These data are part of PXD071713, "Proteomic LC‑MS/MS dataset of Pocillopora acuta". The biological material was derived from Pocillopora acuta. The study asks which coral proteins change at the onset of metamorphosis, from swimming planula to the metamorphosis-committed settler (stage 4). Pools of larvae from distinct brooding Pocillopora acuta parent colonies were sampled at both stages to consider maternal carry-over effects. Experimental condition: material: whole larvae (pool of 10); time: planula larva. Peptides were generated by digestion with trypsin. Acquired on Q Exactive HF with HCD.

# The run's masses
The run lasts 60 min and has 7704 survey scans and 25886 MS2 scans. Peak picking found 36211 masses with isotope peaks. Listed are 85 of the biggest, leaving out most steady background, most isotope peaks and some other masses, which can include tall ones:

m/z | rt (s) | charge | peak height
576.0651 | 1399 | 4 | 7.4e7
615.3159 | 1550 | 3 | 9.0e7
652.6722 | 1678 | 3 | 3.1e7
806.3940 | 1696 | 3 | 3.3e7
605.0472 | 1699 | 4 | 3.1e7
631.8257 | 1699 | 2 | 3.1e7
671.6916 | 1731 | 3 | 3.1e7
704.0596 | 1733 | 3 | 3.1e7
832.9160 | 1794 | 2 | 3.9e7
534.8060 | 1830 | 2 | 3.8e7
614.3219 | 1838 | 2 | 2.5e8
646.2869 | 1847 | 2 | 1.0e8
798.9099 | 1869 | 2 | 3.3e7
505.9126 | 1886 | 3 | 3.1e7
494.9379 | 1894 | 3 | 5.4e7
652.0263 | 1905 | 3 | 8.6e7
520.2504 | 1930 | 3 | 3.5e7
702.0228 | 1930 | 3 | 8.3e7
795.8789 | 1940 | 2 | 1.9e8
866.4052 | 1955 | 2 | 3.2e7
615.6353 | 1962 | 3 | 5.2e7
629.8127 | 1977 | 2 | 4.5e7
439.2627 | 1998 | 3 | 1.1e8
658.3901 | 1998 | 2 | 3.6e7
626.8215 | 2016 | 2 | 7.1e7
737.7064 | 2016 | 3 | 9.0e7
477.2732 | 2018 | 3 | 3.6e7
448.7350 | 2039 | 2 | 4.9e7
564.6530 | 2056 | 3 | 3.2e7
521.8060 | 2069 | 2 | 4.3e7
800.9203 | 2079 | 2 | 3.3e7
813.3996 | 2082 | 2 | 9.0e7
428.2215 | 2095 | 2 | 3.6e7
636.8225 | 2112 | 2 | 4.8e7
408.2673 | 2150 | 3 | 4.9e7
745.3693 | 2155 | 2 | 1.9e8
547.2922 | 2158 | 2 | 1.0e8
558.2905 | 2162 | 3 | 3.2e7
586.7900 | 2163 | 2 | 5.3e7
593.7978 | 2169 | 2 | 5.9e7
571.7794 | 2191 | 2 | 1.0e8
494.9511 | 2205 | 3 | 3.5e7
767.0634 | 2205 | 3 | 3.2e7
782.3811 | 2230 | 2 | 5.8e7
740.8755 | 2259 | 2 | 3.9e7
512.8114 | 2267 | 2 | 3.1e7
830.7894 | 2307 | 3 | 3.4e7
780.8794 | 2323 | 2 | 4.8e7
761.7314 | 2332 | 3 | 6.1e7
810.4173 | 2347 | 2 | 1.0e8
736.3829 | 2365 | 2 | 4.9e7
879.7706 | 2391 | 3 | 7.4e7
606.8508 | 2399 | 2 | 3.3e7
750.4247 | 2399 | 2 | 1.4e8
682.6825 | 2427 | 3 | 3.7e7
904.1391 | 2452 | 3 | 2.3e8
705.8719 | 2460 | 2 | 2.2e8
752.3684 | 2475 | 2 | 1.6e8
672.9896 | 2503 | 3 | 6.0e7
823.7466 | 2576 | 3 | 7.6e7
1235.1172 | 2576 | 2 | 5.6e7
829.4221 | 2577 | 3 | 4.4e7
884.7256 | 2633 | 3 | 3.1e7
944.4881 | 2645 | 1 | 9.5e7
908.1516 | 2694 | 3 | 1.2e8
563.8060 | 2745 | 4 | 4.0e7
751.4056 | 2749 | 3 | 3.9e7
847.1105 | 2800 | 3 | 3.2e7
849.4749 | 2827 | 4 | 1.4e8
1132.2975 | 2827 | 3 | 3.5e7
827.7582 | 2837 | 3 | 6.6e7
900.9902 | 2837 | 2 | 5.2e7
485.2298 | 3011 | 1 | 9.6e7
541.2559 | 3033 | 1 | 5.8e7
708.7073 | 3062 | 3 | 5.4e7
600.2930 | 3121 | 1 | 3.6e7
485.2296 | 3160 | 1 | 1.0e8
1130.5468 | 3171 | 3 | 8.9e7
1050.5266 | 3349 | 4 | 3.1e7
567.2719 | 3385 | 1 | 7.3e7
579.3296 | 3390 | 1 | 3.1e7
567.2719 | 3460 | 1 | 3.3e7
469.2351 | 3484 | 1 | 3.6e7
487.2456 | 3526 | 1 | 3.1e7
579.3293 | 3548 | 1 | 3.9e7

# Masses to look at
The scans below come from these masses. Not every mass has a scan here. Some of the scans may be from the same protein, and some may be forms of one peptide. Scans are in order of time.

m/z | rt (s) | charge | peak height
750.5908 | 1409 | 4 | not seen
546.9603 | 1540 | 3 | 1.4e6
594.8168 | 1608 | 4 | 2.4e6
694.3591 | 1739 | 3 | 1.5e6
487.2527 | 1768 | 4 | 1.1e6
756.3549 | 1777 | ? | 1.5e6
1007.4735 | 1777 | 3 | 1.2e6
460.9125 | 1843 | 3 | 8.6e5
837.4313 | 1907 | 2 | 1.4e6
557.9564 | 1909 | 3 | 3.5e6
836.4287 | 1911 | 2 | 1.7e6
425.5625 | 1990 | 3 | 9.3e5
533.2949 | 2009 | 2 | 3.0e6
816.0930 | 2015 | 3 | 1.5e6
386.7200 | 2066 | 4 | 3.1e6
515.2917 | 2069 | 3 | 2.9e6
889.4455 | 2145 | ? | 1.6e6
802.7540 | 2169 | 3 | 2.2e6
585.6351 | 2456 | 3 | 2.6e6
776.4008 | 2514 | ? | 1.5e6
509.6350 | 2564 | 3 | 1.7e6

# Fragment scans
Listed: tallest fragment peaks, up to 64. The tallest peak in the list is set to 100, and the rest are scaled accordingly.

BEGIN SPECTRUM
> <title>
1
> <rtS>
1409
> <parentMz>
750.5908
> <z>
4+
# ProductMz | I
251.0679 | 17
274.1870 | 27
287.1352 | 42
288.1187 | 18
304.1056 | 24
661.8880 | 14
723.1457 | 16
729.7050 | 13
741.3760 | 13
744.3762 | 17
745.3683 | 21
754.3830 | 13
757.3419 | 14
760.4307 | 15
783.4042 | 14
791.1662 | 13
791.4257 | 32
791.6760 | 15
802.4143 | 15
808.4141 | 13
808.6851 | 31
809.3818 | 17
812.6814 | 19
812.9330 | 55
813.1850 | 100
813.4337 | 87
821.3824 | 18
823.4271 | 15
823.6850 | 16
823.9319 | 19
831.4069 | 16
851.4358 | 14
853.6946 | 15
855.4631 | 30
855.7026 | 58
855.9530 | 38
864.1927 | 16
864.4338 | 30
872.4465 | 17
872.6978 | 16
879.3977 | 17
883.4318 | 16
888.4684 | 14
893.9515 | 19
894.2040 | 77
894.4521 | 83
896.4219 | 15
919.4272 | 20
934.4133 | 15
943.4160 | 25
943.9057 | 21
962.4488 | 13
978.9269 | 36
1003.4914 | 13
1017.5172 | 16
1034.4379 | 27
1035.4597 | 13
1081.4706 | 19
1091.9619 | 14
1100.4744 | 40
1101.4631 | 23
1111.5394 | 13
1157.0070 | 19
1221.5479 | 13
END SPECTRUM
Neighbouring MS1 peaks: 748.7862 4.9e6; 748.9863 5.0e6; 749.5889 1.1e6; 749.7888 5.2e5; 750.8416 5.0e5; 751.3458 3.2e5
Peptide: TGQLSAELDQAEDQHDEDEQTNEKLR (prob. 0.90)
From: Uncharacterized protein (pdam_00001020, A0A3M6T680, Pocillopora damicornis)
What each peak is:
* 760.4307 = y6+
* 1017.5172 = y8+
* 757.3419 = y12++
* 821.3824 = y13++
* 943.4160 = y15++
* 978.9269 = y16++
* 1100.4744 = y18++
* 1157.0070 = y19++
* 1221.5479 = y20++
* 287.1352 = b3+
* 934.4133 = b17++
* 1034.4379 = y17-NH3++
* 1091.9619 = y18-NH3++

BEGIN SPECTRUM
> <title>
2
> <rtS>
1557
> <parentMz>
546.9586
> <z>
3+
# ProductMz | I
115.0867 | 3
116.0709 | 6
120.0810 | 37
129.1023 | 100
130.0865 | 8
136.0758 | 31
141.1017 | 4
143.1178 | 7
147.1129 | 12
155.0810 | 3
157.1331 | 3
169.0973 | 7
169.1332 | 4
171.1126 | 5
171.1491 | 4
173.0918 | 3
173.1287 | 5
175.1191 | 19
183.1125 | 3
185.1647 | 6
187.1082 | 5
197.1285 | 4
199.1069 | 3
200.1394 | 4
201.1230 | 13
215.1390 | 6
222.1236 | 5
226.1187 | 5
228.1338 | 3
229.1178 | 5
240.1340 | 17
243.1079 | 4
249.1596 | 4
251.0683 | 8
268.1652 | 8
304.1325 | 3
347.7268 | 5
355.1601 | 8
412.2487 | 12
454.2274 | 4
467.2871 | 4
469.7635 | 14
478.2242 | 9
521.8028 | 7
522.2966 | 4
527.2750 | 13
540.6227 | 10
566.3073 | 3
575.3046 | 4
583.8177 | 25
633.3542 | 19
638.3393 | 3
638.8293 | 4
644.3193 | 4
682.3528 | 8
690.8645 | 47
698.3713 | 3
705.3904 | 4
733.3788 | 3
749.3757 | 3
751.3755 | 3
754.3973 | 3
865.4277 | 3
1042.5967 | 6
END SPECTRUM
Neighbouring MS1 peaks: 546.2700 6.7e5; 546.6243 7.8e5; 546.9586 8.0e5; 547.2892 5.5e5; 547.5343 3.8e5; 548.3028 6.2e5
Peptide: EKDVLDDELHRLR isolated at M+1 (prob. 0.99)
From: Uncharacterized protein (pdam_00001020, A0A3M6T680, Pocillopora damicornis)
What each peak is:
* 175.1191 = y1+
* 347.7268 = y5++
* 412.2487 = y6++
* 469.7635 = y7++
* 527.2750 = y8++
* 583.8177 = y9++
* 633.3542 = y10++
* 690.8645 = y11++
* 575.3046 = y9-NH3++
* 240.1340 = b2-H2O+
* 355.1601 = b3-H2O+
* 454.2274 = b4-H2O+
* 540.6227 = prec-H2O+++

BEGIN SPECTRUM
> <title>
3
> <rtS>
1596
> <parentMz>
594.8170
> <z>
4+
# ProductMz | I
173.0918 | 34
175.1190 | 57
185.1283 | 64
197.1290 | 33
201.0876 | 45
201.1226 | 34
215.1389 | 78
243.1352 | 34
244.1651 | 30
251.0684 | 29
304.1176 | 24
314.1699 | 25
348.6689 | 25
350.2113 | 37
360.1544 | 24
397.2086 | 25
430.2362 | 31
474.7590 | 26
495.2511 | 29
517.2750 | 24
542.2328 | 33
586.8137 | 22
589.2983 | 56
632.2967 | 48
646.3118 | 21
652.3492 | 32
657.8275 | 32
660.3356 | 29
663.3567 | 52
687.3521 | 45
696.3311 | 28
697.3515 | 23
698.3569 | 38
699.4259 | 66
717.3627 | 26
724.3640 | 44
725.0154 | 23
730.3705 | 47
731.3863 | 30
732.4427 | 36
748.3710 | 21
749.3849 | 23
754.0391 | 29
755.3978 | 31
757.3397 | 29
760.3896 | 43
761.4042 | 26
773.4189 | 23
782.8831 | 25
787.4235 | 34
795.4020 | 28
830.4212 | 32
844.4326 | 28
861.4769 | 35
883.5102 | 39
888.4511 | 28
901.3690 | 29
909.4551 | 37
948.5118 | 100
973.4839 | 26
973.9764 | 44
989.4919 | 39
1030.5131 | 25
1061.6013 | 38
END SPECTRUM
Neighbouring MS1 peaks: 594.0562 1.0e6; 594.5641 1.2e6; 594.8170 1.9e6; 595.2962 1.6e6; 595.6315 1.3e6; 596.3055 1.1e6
Peptide: IATSKVDDLENQLSESQTIRK isolated at M+1 (prob. 0.90)
From: Uncharacterized protein (pdam_00001020, A0A3M6T680, Pocillopora damicornis)
What each peak is:
* 732.4427 = y6+
* 861.4769 = y7+
* 948.5118 = y8+
* 474.7590 = y8++
* 1061.6013 = y9+
* 652.3492 = y11++
* 773.4189 = y13++
* 888.4511 = y15++
* 697.3515 = y18+++
* 185.1283 = b2+
* 830.4212 = b8+
* 657.8275 = b12++
* 586.8137 = y10-NH3++
* 749.3849 = b14-NH3++

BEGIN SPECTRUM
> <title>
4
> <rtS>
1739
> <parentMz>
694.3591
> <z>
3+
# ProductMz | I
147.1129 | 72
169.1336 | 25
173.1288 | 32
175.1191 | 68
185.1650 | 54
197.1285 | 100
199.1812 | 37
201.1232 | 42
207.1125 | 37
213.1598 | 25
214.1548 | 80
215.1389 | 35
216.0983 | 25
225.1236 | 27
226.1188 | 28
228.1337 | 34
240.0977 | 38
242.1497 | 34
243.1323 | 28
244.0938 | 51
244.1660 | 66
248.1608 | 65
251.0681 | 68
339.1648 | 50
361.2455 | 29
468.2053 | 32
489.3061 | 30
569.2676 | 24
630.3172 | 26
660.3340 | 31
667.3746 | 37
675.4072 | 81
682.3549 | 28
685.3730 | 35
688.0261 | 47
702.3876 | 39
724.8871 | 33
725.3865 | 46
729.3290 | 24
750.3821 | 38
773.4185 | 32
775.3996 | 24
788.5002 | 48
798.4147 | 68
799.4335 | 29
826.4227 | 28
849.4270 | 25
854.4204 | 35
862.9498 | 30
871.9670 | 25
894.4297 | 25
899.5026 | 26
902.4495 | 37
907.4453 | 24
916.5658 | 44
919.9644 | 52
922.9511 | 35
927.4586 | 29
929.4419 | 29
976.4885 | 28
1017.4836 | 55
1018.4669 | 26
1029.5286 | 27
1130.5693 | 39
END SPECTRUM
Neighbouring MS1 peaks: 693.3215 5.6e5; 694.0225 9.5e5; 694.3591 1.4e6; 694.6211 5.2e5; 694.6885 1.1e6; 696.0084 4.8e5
Peptide: QLNEFDDSSKQLSVQITK isolated at M+1 (prob. 0.98)
From: Uncharacterized protein (pdam_00001020, A0A3M6T680, Pocillopora damicornis)
What each peak is:
* 147.1129 = y1+
* 248.1608 = y2+
* 361.2455 = y3+
* 489.3061 = y4+
* 675.4072 = y6+
* 788.5002 = y7+
* 667.3746 = y12++
* 724.8871 = y13++
* 798.4147 = y14++
* 862.9498 = y15++
* 919.9644 = y16++
* 976.4885 = y17++
* 242.1497 = b2+
* 854.4204 = y15-NH3++
* 225.1236 = b2-NH3+
* 339.1648 = b3-NH3+
* 468.2053 = b4-NH3+
* 729.3290 = b6-H2O+
* 214.1548 = a2+
* 688.0261 = prec-H2O+++
* 725.3865 = y13++ isotope

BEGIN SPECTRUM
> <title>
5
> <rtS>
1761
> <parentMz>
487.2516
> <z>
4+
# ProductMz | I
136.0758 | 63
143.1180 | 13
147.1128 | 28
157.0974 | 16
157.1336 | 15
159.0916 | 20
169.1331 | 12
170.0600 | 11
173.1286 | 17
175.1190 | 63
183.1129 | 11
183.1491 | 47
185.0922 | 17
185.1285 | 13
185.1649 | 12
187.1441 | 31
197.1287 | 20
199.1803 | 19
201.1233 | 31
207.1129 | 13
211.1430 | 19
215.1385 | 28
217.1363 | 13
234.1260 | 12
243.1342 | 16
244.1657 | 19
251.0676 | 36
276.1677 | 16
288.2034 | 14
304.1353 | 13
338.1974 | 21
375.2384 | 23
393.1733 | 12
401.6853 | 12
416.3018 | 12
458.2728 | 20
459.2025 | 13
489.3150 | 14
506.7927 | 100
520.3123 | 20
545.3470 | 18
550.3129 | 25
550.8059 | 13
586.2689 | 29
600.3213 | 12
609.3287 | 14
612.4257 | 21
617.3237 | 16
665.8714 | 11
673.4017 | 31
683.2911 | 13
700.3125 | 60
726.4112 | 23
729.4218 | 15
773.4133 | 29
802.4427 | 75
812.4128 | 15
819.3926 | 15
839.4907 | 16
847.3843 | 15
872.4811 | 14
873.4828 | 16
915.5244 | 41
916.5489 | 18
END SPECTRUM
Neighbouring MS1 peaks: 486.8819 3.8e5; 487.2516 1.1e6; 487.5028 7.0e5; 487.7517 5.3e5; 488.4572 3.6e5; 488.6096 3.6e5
Peptide: WRQDNFSPLEQELKR (prob. 0.99)
From: Uncharacterized protein (pdam_00001020, A0A3M6T680, Pocillopora damicornis)
What each peak is:
* 175.1190 = y1+
* 416.3018 = y3+
* 545.3470 = y4+
* 673.4017 = y5+
* 802.4427 = y6+
* 915.5244 = y7+
* 458.2728 = y7++
* 506.7927 = y8++
* 338.1974 = y8+++
* 550.3129 = y9++
* 586.2689 = b4+
* 700.3125 = b5+
* 847.3843 = b6+
* 683.2911 = b5-NH3+
* 459.2025 = b7-NH3++
* 819.3926 = a6+
* 159.0916 = immonium W

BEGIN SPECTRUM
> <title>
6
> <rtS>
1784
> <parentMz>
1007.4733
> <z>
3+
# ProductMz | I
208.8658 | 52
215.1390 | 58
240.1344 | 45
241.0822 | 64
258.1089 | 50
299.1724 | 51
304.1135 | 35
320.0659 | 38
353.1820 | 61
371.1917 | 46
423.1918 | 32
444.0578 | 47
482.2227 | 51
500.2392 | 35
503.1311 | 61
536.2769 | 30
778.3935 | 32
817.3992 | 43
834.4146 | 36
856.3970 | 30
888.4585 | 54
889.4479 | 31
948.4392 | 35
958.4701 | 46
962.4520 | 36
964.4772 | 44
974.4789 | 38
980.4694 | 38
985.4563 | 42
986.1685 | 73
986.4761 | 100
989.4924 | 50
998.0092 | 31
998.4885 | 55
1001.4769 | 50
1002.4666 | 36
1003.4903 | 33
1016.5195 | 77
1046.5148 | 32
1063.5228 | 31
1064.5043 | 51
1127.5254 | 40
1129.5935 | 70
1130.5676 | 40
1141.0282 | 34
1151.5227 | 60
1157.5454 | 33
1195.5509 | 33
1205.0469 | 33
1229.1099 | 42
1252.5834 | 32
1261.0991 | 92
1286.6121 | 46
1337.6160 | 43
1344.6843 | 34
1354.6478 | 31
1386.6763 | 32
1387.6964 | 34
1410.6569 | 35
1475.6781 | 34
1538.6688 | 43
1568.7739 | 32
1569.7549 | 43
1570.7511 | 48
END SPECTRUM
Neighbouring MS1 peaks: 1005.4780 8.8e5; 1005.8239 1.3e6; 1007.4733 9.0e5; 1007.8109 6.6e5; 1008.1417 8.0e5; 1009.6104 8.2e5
Peptide: EIQELQDQLEKQGGSGESGNDELLM[+15.9949]EK (prob. 0.90)
From: Uncharacterized protein (pdam_00001020, A0A3M6T680, Pocillopora damicornis)
What each peak is:
* 423.1918 = y3+
* 536.2769 = y4+
* 778.3935 = y6+
* 1064.5043 = y9+
* 1151.5227 = y10+
* 1538.6688 = y15+
* 962.4520 = y18++
* 1261.0991 = y23++
* 371.1917 = b3+
* 500.2392 = b4+
* 856.3970 = b7+
* 1195.5509 = y22-H2O++
* 1252.5834 = y23-NH3++
* 353.1820 = b3-H2O+
* 482.2227 = b4-H2O+
* 215.1390 = a2+
* 1001.4769 = prec-H2O+++

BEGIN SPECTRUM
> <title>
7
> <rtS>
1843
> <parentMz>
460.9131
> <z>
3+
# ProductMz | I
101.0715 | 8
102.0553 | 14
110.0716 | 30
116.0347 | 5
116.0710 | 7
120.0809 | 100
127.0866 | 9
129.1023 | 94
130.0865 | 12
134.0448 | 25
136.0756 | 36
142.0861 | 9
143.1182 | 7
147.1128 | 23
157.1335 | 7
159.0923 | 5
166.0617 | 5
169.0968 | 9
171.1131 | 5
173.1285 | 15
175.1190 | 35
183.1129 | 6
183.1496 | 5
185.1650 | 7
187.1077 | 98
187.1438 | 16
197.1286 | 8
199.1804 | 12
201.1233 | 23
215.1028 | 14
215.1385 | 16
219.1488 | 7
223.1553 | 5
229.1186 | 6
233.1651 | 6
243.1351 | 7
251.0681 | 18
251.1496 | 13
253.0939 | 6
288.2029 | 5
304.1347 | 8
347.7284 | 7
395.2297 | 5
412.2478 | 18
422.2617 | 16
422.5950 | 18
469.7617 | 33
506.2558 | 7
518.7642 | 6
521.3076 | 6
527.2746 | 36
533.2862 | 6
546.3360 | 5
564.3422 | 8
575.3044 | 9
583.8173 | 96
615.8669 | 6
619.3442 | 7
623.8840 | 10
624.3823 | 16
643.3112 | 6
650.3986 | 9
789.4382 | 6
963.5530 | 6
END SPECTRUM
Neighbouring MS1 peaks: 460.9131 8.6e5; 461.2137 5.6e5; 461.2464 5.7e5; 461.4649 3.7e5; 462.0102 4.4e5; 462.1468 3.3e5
Peptide: DVLDDELHRLR (prob. 0.98)
From: Uncharacterized protein (pdam_00001020, A0A3M6T680, Pocillopora damicornis)
What each peak is:
* 175.1190 = y1+
* 288.2029 = y2+
* 347.7284 = y5++
* 412.2478 = y6++
* 469.7617 = y7++
* 527.2746 = y8++
* 583.8173 = y9++
* 215.1028 = b2+
* 564.3422 = y4-NH3+
* 518.7642 = y8-NH3++
* 575.3044 = y9-NH3++
* 187.1077 = a2+
* 102.0553 = immonium E
* 110.0716 = immonium H

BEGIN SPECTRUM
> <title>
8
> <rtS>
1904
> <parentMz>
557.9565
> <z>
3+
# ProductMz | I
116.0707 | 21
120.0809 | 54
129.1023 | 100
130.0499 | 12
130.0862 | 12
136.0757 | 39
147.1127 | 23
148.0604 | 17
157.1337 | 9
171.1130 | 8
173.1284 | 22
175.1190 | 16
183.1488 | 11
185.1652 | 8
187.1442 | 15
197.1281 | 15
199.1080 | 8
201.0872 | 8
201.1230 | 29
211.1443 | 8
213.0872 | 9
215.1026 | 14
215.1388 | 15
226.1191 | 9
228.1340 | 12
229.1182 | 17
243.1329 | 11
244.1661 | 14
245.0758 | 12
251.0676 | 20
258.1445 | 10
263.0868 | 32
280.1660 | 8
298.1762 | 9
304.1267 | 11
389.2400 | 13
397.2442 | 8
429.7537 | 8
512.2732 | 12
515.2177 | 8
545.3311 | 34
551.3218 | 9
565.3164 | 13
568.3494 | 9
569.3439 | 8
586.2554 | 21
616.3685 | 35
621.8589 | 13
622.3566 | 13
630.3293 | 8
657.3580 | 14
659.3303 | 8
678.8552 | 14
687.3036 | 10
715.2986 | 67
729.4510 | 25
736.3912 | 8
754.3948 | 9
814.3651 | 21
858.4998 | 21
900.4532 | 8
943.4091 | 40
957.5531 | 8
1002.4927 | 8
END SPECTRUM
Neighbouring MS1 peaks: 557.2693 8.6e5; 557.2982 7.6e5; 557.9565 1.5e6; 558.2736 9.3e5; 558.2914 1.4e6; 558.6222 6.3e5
Peptide: ERDNAEVELAGVLEK (prob. 0.99)
From: Uncharacterized protein (pdam_00001020, A0A3M6T680, Pocillopora damicornis)
What each peak is:
* 147.1127 = y1+
* 389.2400 = y3+
* 545.3311 = y5+
* 616.3685 = y6+
* 729.4510 = y7+
* 858.4998 = y8+
* 429.7537 = y8++
* 957.5531 = y9+
* 515.2177 = b4+
* 586.2554 = b5+
* 715.2986 = b6+
* 814.3651 = b7+
* 943.4091 = b8+
* 129.1023 = y1-H2O+
* 130.0862 = y1-NH3+
* 258.1445 = y2-H2O+
* 687.3036 = a6+
* 228.1340 = int. AGV

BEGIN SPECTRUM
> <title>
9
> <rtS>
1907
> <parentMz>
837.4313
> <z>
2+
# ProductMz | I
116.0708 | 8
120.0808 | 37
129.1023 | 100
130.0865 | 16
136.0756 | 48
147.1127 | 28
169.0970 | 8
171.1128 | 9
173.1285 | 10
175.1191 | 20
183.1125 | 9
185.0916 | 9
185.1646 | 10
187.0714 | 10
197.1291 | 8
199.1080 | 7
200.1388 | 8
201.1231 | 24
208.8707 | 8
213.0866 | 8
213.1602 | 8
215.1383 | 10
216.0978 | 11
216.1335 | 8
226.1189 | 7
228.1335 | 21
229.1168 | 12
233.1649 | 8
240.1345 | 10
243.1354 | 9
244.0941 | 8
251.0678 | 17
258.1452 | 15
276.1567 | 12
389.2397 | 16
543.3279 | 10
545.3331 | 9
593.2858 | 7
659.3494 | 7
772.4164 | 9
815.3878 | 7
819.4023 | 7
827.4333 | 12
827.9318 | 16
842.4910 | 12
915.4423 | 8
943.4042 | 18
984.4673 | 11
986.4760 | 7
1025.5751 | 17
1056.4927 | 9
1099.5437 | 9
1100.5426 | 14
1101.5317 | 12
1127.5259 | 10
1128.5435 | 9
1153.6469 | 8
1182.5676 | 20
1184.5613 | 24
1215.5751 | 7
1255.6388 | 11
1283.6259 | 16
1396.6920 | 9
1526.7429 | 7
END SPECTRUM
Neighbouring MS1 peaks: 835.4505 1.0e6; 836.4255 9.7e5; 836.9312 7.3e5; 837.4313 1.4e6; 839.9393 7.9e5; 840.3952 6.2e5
Peptide: ERDNAEVELAGVLEK isolated at M+2 (prob. 0.99)
From: Uncharacterized protein (pdam_00001020, A0A3M6T680, Pocillopora damicornis)
What each peak is:
* 147.1127 = y1+
* 276.1567 = y2+
* 389.2397 = y3+
* 545.3331 = y5+
* 943.4042 = b8+
* 1056.4927 = b9+
* 1127.5259 = b10+
* 1184.5613 = b11+
* 1283.6259 = b12+
* 1396.6920 = b13+
* 129.1023 = y1-H2O+
* 130.0865 = y1-NH3+
* 258.1452 = y2-H2O+
* 1099.5437 = a10+
* 827.4333 = prec-H2O++
* 827.9318 = prec-NH3++
* 228.1335 = int. AGV
* 1100.5426 = a10+ isotope

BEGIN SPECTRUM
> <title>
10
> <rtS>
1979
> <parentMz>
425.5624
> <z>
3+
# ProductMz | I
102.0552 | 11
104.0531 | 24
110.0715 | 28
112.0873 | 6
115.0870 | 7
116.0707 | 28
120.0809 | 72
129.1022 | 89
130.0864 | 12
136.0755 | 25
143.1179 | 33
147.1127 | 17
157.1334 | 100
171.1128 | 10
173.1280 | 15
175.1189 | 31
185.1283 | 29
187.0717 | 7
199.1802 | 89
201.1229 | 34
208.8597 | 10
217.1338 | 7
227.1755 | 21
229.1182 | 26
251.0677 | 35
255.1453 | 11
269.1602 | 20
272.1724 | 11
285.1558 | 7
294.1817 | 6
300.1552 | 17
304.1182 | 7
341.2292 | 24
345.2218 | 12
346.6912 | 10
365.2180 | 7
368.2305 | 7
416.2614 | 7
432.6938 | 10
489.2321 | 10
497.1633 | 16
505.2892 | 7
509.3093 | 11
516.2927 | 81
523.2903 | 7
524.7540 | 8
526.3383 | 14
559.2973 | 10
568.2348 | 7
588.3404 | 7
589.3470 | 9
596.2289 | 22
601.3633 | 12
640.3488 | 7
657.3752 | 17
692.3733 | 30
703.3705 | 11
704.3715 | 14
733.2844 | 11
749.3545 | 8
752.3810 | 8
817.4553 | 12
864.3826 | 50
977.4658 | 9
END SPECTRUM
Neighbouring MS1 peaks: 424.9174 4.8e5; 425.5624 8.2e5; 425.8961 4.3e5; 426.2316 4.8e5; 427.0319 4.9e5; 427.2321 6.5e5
Peptide: LLAIDEDHVHL (prob. 0.95)
From: Uncharacterized protein (pdam_00001020, A0A3M6T680, Pocillopora damicornis)
What each peak is:
* 269.1602 = y2+
* 368.2305 = y3+
* 505.2892 = y4+
* 749.3545 = y6+
* 864.3826 = y7+
* 432.6938 = y7++
* 977.4658 = y8+
* 489.2321 = y8++
* 524.7540 = y9++
* 227.1755 = b2+
* 752.3810 = b7-H2O+
* 199.1802 = a2+
* 300.1552 = int. AID
* 497.1633 = int. DEDH
* 102.0552 = immonium E
* 110.0715 = immonium H

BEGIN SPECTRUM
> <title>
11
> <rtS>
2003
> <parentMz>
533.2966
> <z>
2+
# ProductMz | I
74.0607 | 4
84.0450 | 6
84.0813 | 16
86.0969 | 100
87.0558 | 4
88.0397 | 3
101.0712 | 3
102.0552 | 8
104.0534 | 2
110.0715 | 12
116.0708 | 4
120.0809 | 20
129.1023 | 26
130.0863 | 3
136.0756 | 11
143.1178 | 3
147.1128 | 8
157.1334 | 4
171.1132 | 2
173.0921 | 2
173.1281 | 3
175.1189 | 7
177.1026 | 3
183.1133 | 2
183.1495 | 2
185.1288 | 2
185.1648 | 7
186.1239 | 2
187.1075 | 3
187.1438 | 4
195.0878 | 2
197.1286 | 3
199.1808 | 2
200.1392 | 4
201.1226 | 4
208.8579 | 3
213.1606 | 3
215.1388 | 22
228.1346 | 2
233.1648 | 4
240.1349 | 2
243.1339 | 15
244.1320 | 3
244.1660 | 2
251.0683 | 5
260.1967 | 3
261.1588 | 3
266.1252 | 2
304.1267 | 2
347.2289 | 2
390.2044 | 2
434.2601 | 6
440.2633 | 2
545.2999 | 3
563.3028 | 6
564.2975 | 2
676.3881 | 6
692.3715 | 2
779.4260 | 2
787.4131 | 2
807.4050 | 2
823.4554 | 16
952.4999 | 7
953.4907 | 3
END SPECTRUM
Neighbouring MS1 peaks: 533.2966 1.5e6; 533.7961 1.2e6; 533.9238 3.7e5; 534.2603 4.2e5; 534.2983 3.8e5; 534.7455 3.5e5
Peptide: IEFLESSLK (prob. 0.99)
From: Uncharacterized protein (pdam_00001020, A0A3M6T680, Pocillopora damicornis)
What each peak is:
* 147.1128 = y1+
* 260.1967 = y2+
* 347.2289 = y3+
* 434.2601 = y4+
* 563.3028 = y5+
* 676.3881 = y6+
* 823.4554 = y7+
* 952.4999 = y8+
* 243.1339 = b2+
* 390.2044 = b3+
* 129.1023 = y1-H2O+
* 130.0863 = y1-NH3+
* 215.1388 = a2+
* 173.1281 = int. SL-CO
* 183.1133 = int. SL-H2O
* 201.1226 = int. SL
* 233.1648 = int. FL-CO
* 261.1588 = int. FL
* 84.0450 = immonium E-H2O
* 84.0813 = immonium K-NH3
* 86.0969 = immonium L/I
* 102.0552 = immonium E
* 120.0809 = immonium F

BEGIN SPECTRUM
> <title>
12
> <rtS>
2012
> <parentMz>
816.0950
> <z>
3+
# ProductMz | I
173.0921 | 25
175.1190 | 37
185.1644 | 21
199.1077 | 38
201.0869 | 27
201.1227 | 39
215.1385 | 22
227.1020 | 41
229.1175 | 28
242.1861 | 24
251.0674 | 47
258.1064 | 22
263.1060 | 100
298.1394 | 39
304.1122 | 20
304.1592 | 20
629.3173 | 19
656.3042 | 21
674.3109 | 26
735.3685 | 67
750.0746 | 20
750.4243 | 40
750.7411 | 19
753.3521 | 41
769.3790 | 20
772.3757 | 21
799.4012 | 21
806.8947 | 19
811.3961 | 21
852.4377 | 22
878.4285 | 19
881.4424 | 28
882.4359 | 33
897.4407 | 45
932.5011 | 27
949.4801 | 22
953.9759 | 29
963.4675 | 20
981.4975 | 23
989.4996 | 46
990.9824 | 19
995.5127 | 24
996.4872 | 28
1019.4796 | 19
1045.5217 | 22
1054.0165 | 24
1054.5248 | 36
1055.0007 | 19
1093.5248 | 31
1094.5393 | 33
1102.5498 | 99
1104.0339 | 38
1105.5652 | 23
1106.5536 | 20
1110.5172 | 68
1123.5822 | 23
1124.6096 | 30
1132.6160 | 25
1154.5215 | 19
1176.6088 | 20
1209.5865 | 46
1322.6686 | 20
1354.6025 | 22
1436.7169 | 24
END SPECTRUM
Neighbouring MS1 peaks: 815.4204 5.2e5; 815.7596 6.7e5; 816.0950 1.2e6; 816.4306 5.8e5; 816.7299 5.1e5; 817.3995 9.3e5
Peptide: KLPEAIDELNLVNDKYQSAER isolated at M+1 (prob. 0.99)
From: Uncharacterized protein (pdam_00001020, A0A3M6T680, Pocillopora damicornis)
What each peak is:
* 175.1190 = y1+
* 304.1592 = y2+
* 753.3521 = y6+
* 881.4424 = y7+
* 996.4872 = y8+
* 1110.5172 = y9+
* 1209.5865 = y10+
* 1322.6686 = y11+
* 1436.7169 = y12+
* 897.4407 = y15++
* 953.9759 = y16++
* 989.4996 = y17++
* 1054.0165 = y18++
* 1102.5498 = y19++
* 735.3685 = y19+++
* 242.1861 = b2+
* 1123.5822 = b10+
* 1045.5217 = y18-NH3++
* 1093.5248 = y19-H2O++
* 1106.5536 = b10-NH3+
* 298.1394 = int. PEA
* 1054.5248 = y18++ isotope

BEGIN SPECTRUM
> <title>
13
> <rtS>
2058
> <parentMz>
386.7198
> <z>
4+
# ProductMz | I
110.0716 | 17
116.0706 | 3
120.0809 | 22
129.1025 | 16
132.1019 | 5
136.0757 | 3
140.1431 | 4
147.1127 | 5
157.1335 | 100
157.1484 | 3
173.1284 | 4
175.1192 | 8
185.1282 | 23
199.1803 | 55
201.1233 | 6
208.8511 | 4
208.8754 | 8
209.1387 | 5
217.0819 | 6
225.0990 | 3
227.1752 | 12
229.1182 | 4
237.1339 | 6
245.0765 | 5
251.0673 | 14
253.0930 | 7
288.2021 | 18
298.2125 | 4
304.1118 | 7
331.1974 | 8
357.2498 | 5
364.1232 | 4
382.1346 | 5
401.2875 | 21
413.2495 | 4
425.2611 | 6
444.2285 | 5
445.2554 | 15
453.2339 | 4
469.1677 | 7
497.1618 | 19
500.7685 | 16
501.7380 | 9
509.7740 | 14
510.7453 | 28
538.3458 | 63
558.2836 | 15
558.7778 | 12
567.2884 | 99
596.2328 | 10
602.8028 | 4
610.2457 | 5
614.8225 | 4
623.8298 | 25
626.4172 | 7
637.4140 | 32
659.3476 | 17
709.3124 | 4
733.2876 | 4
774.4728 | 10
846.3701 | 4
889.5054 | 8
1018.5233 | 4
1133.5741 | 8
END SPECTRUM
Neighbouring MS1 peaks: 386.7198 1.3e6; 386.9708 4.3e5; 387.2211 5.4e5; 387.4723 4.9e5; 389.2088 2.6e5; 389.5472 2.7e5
Against scan 10, this peptide measures about 269.18 Da heavier. Shared peaks include that scan's b2+. Shifted by that mass, divided by the ion's charge: that scan's y2+ to 538.3458 (y4+ here), y3+ to 637.4140 (y5+ here), y4+ to 774.4728 (y6+ here), y7+ to 1133.5741 (y9+ here), y7++ to 567.2884 (y9++ here).
Peptide: LLAIDEDHVHLRL (prob. 0.99)
From: Uncharacterized protein (pdam_00001020, A0A3M6T680, Pocillopora damicornis)
What each peak is:
* 132.1019 = y1+
* 288.2021 = y2+
* 401.2875 = y3+
* 538.3458 = y4+
* 637.4140 = y5+
* 774.4728 = y6+
* 889.5054 = y7+
* 445.2554 = y7++
* 509.7740 = y8++
* 1133.5741 = y9+
* 567.2884 = y9++
* 623.8298 = y10++
* 659.3476 = y11++
* 227.1752 = b2+
* 298.2125 = b3+
* 500.7685 = y8-H2O++
* 558.2836 = y9-H2O++
* 558.7778 = y9-NH3++
* 614.8225 = y10-H2O++
* 199.1803 = a2+
* 157.1335 = int. LA-CO
* 185.1282 = int. LA
* 201.1233 = int. ID-CO
* 209.1387 = int. HV-CO
* 217.0819 = int. DE-CO
* 225.0990 = int. DH-CO
* 229.1182 = int. ID
* 237.1339 = int. HV
* 245.0765 = int. DE
* 253.0930 = int. DH
* 364.1232 = int. EDH-H2O
* 382.1346 = int. EDH
* 497.1618 = int. DEDH
* 110.0716 = immonium H

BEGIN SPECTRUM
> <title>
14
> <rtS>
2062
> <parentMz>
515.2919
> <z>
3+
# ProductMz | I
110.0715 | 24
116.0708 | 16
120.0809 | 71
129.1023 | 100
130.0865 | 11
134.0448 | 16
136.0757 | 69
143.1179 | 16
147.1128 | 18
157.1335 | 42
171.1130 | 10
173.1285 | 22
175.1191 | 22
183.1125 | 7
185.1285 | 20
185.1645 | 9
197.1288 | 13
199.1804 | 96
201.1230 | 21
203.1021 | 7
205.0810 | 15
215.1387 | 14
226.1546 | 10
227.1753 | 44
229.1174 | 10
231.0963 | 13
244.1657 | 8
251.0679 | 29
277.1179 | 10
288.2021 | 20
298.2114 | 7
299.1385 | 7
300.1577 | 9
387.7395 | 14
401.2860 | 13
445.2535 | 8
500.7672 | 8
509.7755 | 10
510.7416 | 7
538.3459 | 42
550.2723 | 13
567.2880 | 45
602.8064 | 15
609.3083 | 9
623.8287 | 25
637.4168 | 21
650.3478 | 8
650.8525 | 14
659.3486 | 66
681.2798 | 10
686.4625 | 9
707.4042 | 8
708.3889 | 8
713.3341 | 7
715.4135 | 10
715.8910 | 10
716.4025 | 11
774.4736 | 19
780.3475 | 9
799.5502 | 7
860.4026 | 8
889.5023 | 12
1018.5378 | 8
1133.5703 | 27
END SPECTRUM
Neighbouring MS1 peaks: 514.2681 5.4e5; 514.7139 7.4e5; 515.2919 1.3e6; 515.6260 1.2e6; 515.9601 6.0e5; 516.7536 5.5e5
Same neutral mass as scan 13, at another charge and at about the same time. Shared peaks include scan 13's y6+, y7+, y7++, y8++, y9+, y9++, y10++ and y11++.
Peptide: LLAIDEDHVHLRL (prob. 0.99)
From: Uncharacterized protein (pdam_00001020, A0A3M6T680, Pocillopora damicornis)
What each peak is:
* 288.2021 = y2+
* 401.2860 = y3+
* 538.3459 = y4+
* 637.4168 = y5+
* 774.4736 = y6+
* 387.7395 = y6++
* 889.5023 = y7+
* 445.2535 = y7++
* 1018.5378 = y8+
* 509.7755 = y8++
* 1133.5703 = y9+
* 567.2880 = y9++
* 623.8287 = y10++
* 659.3486 = y11++
* 715.8910 = y12++
* 227.1753 = b2+
* 298.2114 = b3+
* 500.7672 = y8-H2O++
* 650.3478 = y11-H2O++
* 199.1804 = a2+
* 157.1335 = int. LA-CO
* 185.1285 = int. LA
* 201.1230 = int. ID-CO
* 229.1174 = int. ID
* 300.1577 = int. AID
* 110.0715 = immonium H

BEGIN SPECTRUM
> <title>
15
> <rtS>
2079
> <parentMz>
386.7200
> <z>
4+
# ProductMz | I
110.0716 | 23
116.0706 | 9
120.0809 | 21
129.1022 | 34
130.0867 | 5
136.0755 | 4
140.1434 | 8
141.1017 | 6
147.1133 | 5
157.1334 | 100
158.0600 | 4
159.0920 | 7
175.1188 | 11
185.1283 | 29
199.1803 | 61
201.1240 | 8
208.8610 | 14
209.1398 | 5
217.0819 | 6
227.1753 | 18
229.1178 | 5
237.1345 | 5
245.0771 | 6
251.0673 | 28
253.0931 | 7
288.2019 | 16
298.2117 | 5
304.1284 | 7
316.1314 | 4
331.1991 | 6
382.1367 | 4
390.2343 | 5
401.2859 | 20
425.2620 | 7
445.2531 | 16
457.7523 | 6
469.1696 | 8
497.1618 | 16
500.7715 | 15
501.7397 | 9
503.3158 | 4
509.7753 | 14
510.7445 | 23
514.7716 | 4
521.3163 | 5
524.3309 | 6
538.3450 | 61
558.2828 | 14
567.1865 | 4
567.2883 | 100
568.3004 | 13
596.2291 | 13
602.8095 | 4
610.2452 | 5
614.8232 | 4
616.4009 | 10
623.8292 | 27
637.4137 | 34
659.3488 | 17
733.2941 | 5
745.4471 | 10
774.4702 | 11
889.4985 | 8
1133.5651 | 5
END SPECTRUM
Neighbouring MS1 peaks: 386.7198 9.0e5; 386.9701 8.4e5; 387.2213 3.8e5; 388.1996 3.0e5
Same precursor as scan 13 and at about the same time. Recurring here: scan 13's y6+, y7+, y7++, y8++, y9+, y9++, y10++ and y11++.
Peptide: LLAIDEDHVHLRL (prob. 0.99)
From: Uncharacterized protein (pdam_00001020, A0A3M6T680, Pocillopora damicornis)
What each peak is:
* 288.2019 = y2+
* 401.2859 = y3+
* 538.3450 = y4+
* 637.4137 = y5+
* 774.4702 = y6+
* 889.4985 = y7+
* 445.2531 = y7++
* 509.7753 = y8++
* 1133.5651 = y9+
* 567.2883 = y9++
* 623.8292 = y10++
* 659.3488 = y11++
* 227.1753 = b2+
* 298.2117 = b3+
* 521.3163 = y4-NH3+
* 500.7715 = y8-H2O++
* 558.2828 = y9-H2O++
* 614.8232 = y10-H2O++
* 199.1803 = a2+
* 157.1334 = int. LA-CO
* 185.1283 = int. LA
* 201.1240 = int. ID-CO
* 209.1398 = int. HV-CO
* 217.0819 = int. DE-CO
* 229.1178 = int. ID
* 237.1345 = int. HV
* 245.0771 = int. DE
* 253.0931 = int. DH
* 382.1367 = int. EDH
* 497.1618 = int. DEDH
* 110.0716 = immonium H

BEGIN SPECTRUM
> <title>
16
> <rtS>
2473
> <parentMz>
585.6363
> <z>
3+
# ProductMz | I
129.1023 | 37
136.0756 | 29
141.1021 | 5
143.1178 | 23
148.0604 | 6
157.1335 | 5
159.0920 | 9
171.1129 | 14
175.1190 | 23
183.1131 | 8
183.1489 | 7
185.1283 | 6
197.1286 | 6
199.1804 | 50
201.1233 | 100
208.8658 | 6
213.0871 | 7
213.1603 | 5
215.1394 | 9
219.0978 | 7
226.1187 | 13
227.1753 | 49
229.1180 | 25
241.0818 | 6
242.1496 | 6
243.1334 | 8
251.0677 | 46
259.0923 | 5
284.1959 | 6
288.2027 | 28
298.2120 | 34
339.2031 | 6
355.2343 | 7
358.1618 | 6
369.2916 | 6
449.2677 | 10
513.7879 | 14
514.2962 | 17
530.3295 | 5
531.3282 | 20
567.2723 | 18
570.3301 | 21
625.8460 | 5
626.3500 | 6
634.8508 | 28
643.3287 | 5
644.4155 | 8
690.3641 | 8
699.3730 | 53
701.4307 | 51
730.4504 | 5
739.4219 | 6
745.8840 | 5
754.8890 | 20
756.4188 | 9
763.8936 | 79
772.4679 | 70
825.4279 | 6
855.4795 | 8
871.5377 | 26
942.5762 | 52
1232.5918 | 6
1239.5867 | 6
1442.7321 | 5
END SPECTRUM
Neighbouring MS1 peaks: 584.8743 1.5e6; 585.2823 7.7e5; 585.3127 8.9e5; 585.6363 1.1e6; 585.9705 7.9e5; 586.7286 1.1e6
Peptide: DLEEELENLRPELR (prob. 0.99)
From: Uncharacterized protein (pdam_00001020, A0A3M6T680, Pocillopora damicornis)
What each peak is:
* 175.1190 = y1+
* 288.2027 = y2+
* 514.2962 = y4+
* 449.2677 = y7++
* 513.7879 = y8++
* 570.3301 = y9++
* 634.8508 = y10++
* 699.3730 = y11++
* 763.8936 = y12++
* 229.1180 = b2+
* 358.1618 = b3+
* 625.8460 = y10-H2O++
* 690.3641 = y11-H2O++
* 754.8890 = y12-H2O++
* 201.1233 = a2+
* 626.3500 = y10-H2O++ isotope
Likely interfering peptide: LLAVAGLGSIVR, charge 2, m/z 584.87; its peaks: b2+ 227.1753, b3+ 298.2120, y5+ 531.3282, y7+ 701.4307, y8+ 772.4679, y9+ 871.5377, y10+ 942.5762

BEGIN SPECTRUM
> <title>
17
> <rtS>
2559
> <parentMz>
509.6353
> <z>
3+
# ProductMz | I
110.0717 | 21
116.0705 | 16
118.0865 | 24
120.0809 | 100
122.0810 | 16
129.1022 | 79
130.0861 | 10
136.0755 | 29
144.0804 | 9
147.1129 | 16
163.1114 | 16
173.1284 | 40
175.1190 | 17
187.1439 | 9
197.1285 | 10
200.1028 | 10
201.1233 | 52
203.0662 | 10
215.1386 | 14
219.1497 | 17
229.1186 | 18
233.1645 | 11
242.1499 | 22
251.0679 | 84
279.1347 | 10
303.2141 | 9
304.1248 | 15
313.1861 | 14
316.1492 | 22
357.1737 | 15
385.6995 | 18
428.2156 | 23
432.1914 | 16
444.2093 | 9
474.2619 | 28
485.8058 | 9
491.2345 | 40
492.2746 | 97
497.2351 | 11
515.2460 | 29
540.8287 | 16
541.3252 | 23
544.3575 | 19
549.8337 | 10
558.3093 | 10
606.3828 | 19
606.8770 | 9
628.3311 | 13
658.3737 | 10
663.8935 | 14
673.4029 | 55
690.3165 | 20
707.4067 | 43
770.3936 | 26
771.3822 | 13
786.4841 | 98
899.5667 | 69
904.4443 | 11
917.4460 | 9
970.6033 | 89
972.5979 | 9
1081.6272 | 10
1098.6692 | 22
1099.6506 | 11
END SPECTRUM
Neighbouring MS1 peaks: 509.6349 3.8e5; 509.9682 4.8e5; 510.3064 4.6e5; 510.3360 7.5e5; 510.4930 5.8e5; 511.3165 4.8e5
Peptide: ISDLQAIIEQLRK (prob. 0.99)
From: Uncharacterized protein (pdam_00001020, A0A3M6T680, Pocillopora damicornis)
What each peak is:
* 147.1129 = y1+
* 303.2141 = y2+
* 544.3575 = y4+
* 673.4029 = y5+
* 786.4841 = y6+
* 899.5667 = y7+
* 970.6033 = y8+
* 485.8058 = y8++
* 1098.6692 = y9+
* 549.8337 = y9++
* 606.3828 = y10++
* 663.8935 = y11++
* 707.4067 = y12++
* 201.1233 = b2+
* 316.1492 = b3+
* 628.3311 = b6+
* 129.1022 = y1-H2O+
* 130.0861 = y1-NH3+
* 1081.6272 = y9-NH3+
* 540.8287 = y9-H2O++
* 541.3252 = y9-NH3++
* 173.1284 = a2+
* 200.1028 = int. QA
* 203.0662 = int. SD
* 229.1186 = int. DL
* 242.1499 = int. LQ
* 313.1861 = int. LQA
* 428.2156 = int. DLQA
* 444.2093 = int. SDLQ

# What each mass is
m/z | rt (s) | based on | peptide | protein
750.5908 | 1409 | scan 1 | TGQLSAELDQAEDQHDEDEQTNEKLR | Uncharacterized protein (A0A3M6T680)
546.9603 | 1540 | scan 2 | EKDVLDDELHRLR isolated at M+1 | Uncharacterized protein (A0A3M6T680)
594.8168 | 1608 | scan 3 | IATSKVDDLENQLSESQTIRK isolated at M+1 | Uncharacterized protein (A0A3M6T680)
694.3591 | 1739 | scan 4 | QLNEFDDSSKQLSVQITK isolated at M+1 | Uncharacterized protein (A0A3M6T680)
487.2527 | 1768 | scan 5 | WRQDNFSPLEQELKR | Uncharacterized protein (A0A3M6T680)
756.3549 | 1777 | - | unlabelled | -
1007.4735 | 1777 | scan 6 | EIQELQDQLEKQGGSGESGNDELLM[+15.9949]EK | Uncharacterized protein (A0A3M6T680)
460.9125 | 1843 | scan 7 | DVLDDELHRLR | Uncharacterized protein (A0A3M6T680)
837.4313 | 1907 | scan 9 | ERDNAEVELAGVLEK isolated at M+2 | Uncharacterized protein (A0A3M6T680)
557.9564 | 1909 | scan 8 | ERDNAEVELAGVLEK | Uncharacterized protein (A0A3M6T680)
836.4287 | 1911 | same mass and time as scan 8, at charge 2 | ERDNAEVELAGVLEK | Uncharacterized protein (A0A3M6T680)
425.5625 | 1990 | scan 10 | LLAIDEDHVHL | Uncharacterized protein (A0A3M6T680)
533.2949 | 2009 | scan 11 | IEFLESSLK | Uncharacterized protein (A0A3M6T680)
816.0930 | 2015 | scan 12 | KLPEAIDELNLVNDKYQSAER isolated at M+1 | Uncharacterized protein (A0A3M6T680)
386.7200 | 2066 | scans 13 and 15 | LLAIDEDHVHLRL | Uncharacterized protein (A0A3M6T680)
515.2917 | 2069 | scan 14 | LLAIDEDHVHLRL | Uncharacterized protein (A0A3M6T680)
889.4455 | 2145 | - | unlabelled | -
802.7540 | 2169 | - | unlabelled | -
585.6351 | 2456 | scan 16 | DLEEELENLRPELR | Uncharacterized protein (A0A3M6T680)
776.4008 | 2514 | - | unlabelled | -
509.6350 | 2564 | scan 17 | ISDLQAIIEQLRK | Uncharacterized protein (A0A3M6T680)

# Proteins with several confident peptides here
- Scans 1, 2, 3, 4, 5, 6, 7, 8, 9, 10, 11, 12, 13, 14, 15, 16 and 17: 14 peptides of Uncharacterized protein (pdam_00001020, A0A3M6T680, Pocillopora damicornis). These scans cover residues 181-206, 640-654, 851-864, 1181-1193, 1223-1231, 1282-1302, 1469-1489, 1687-1699, 1932-1944, 1971-1985, 2465-2491 and 2525-2542 of its 2857 residues.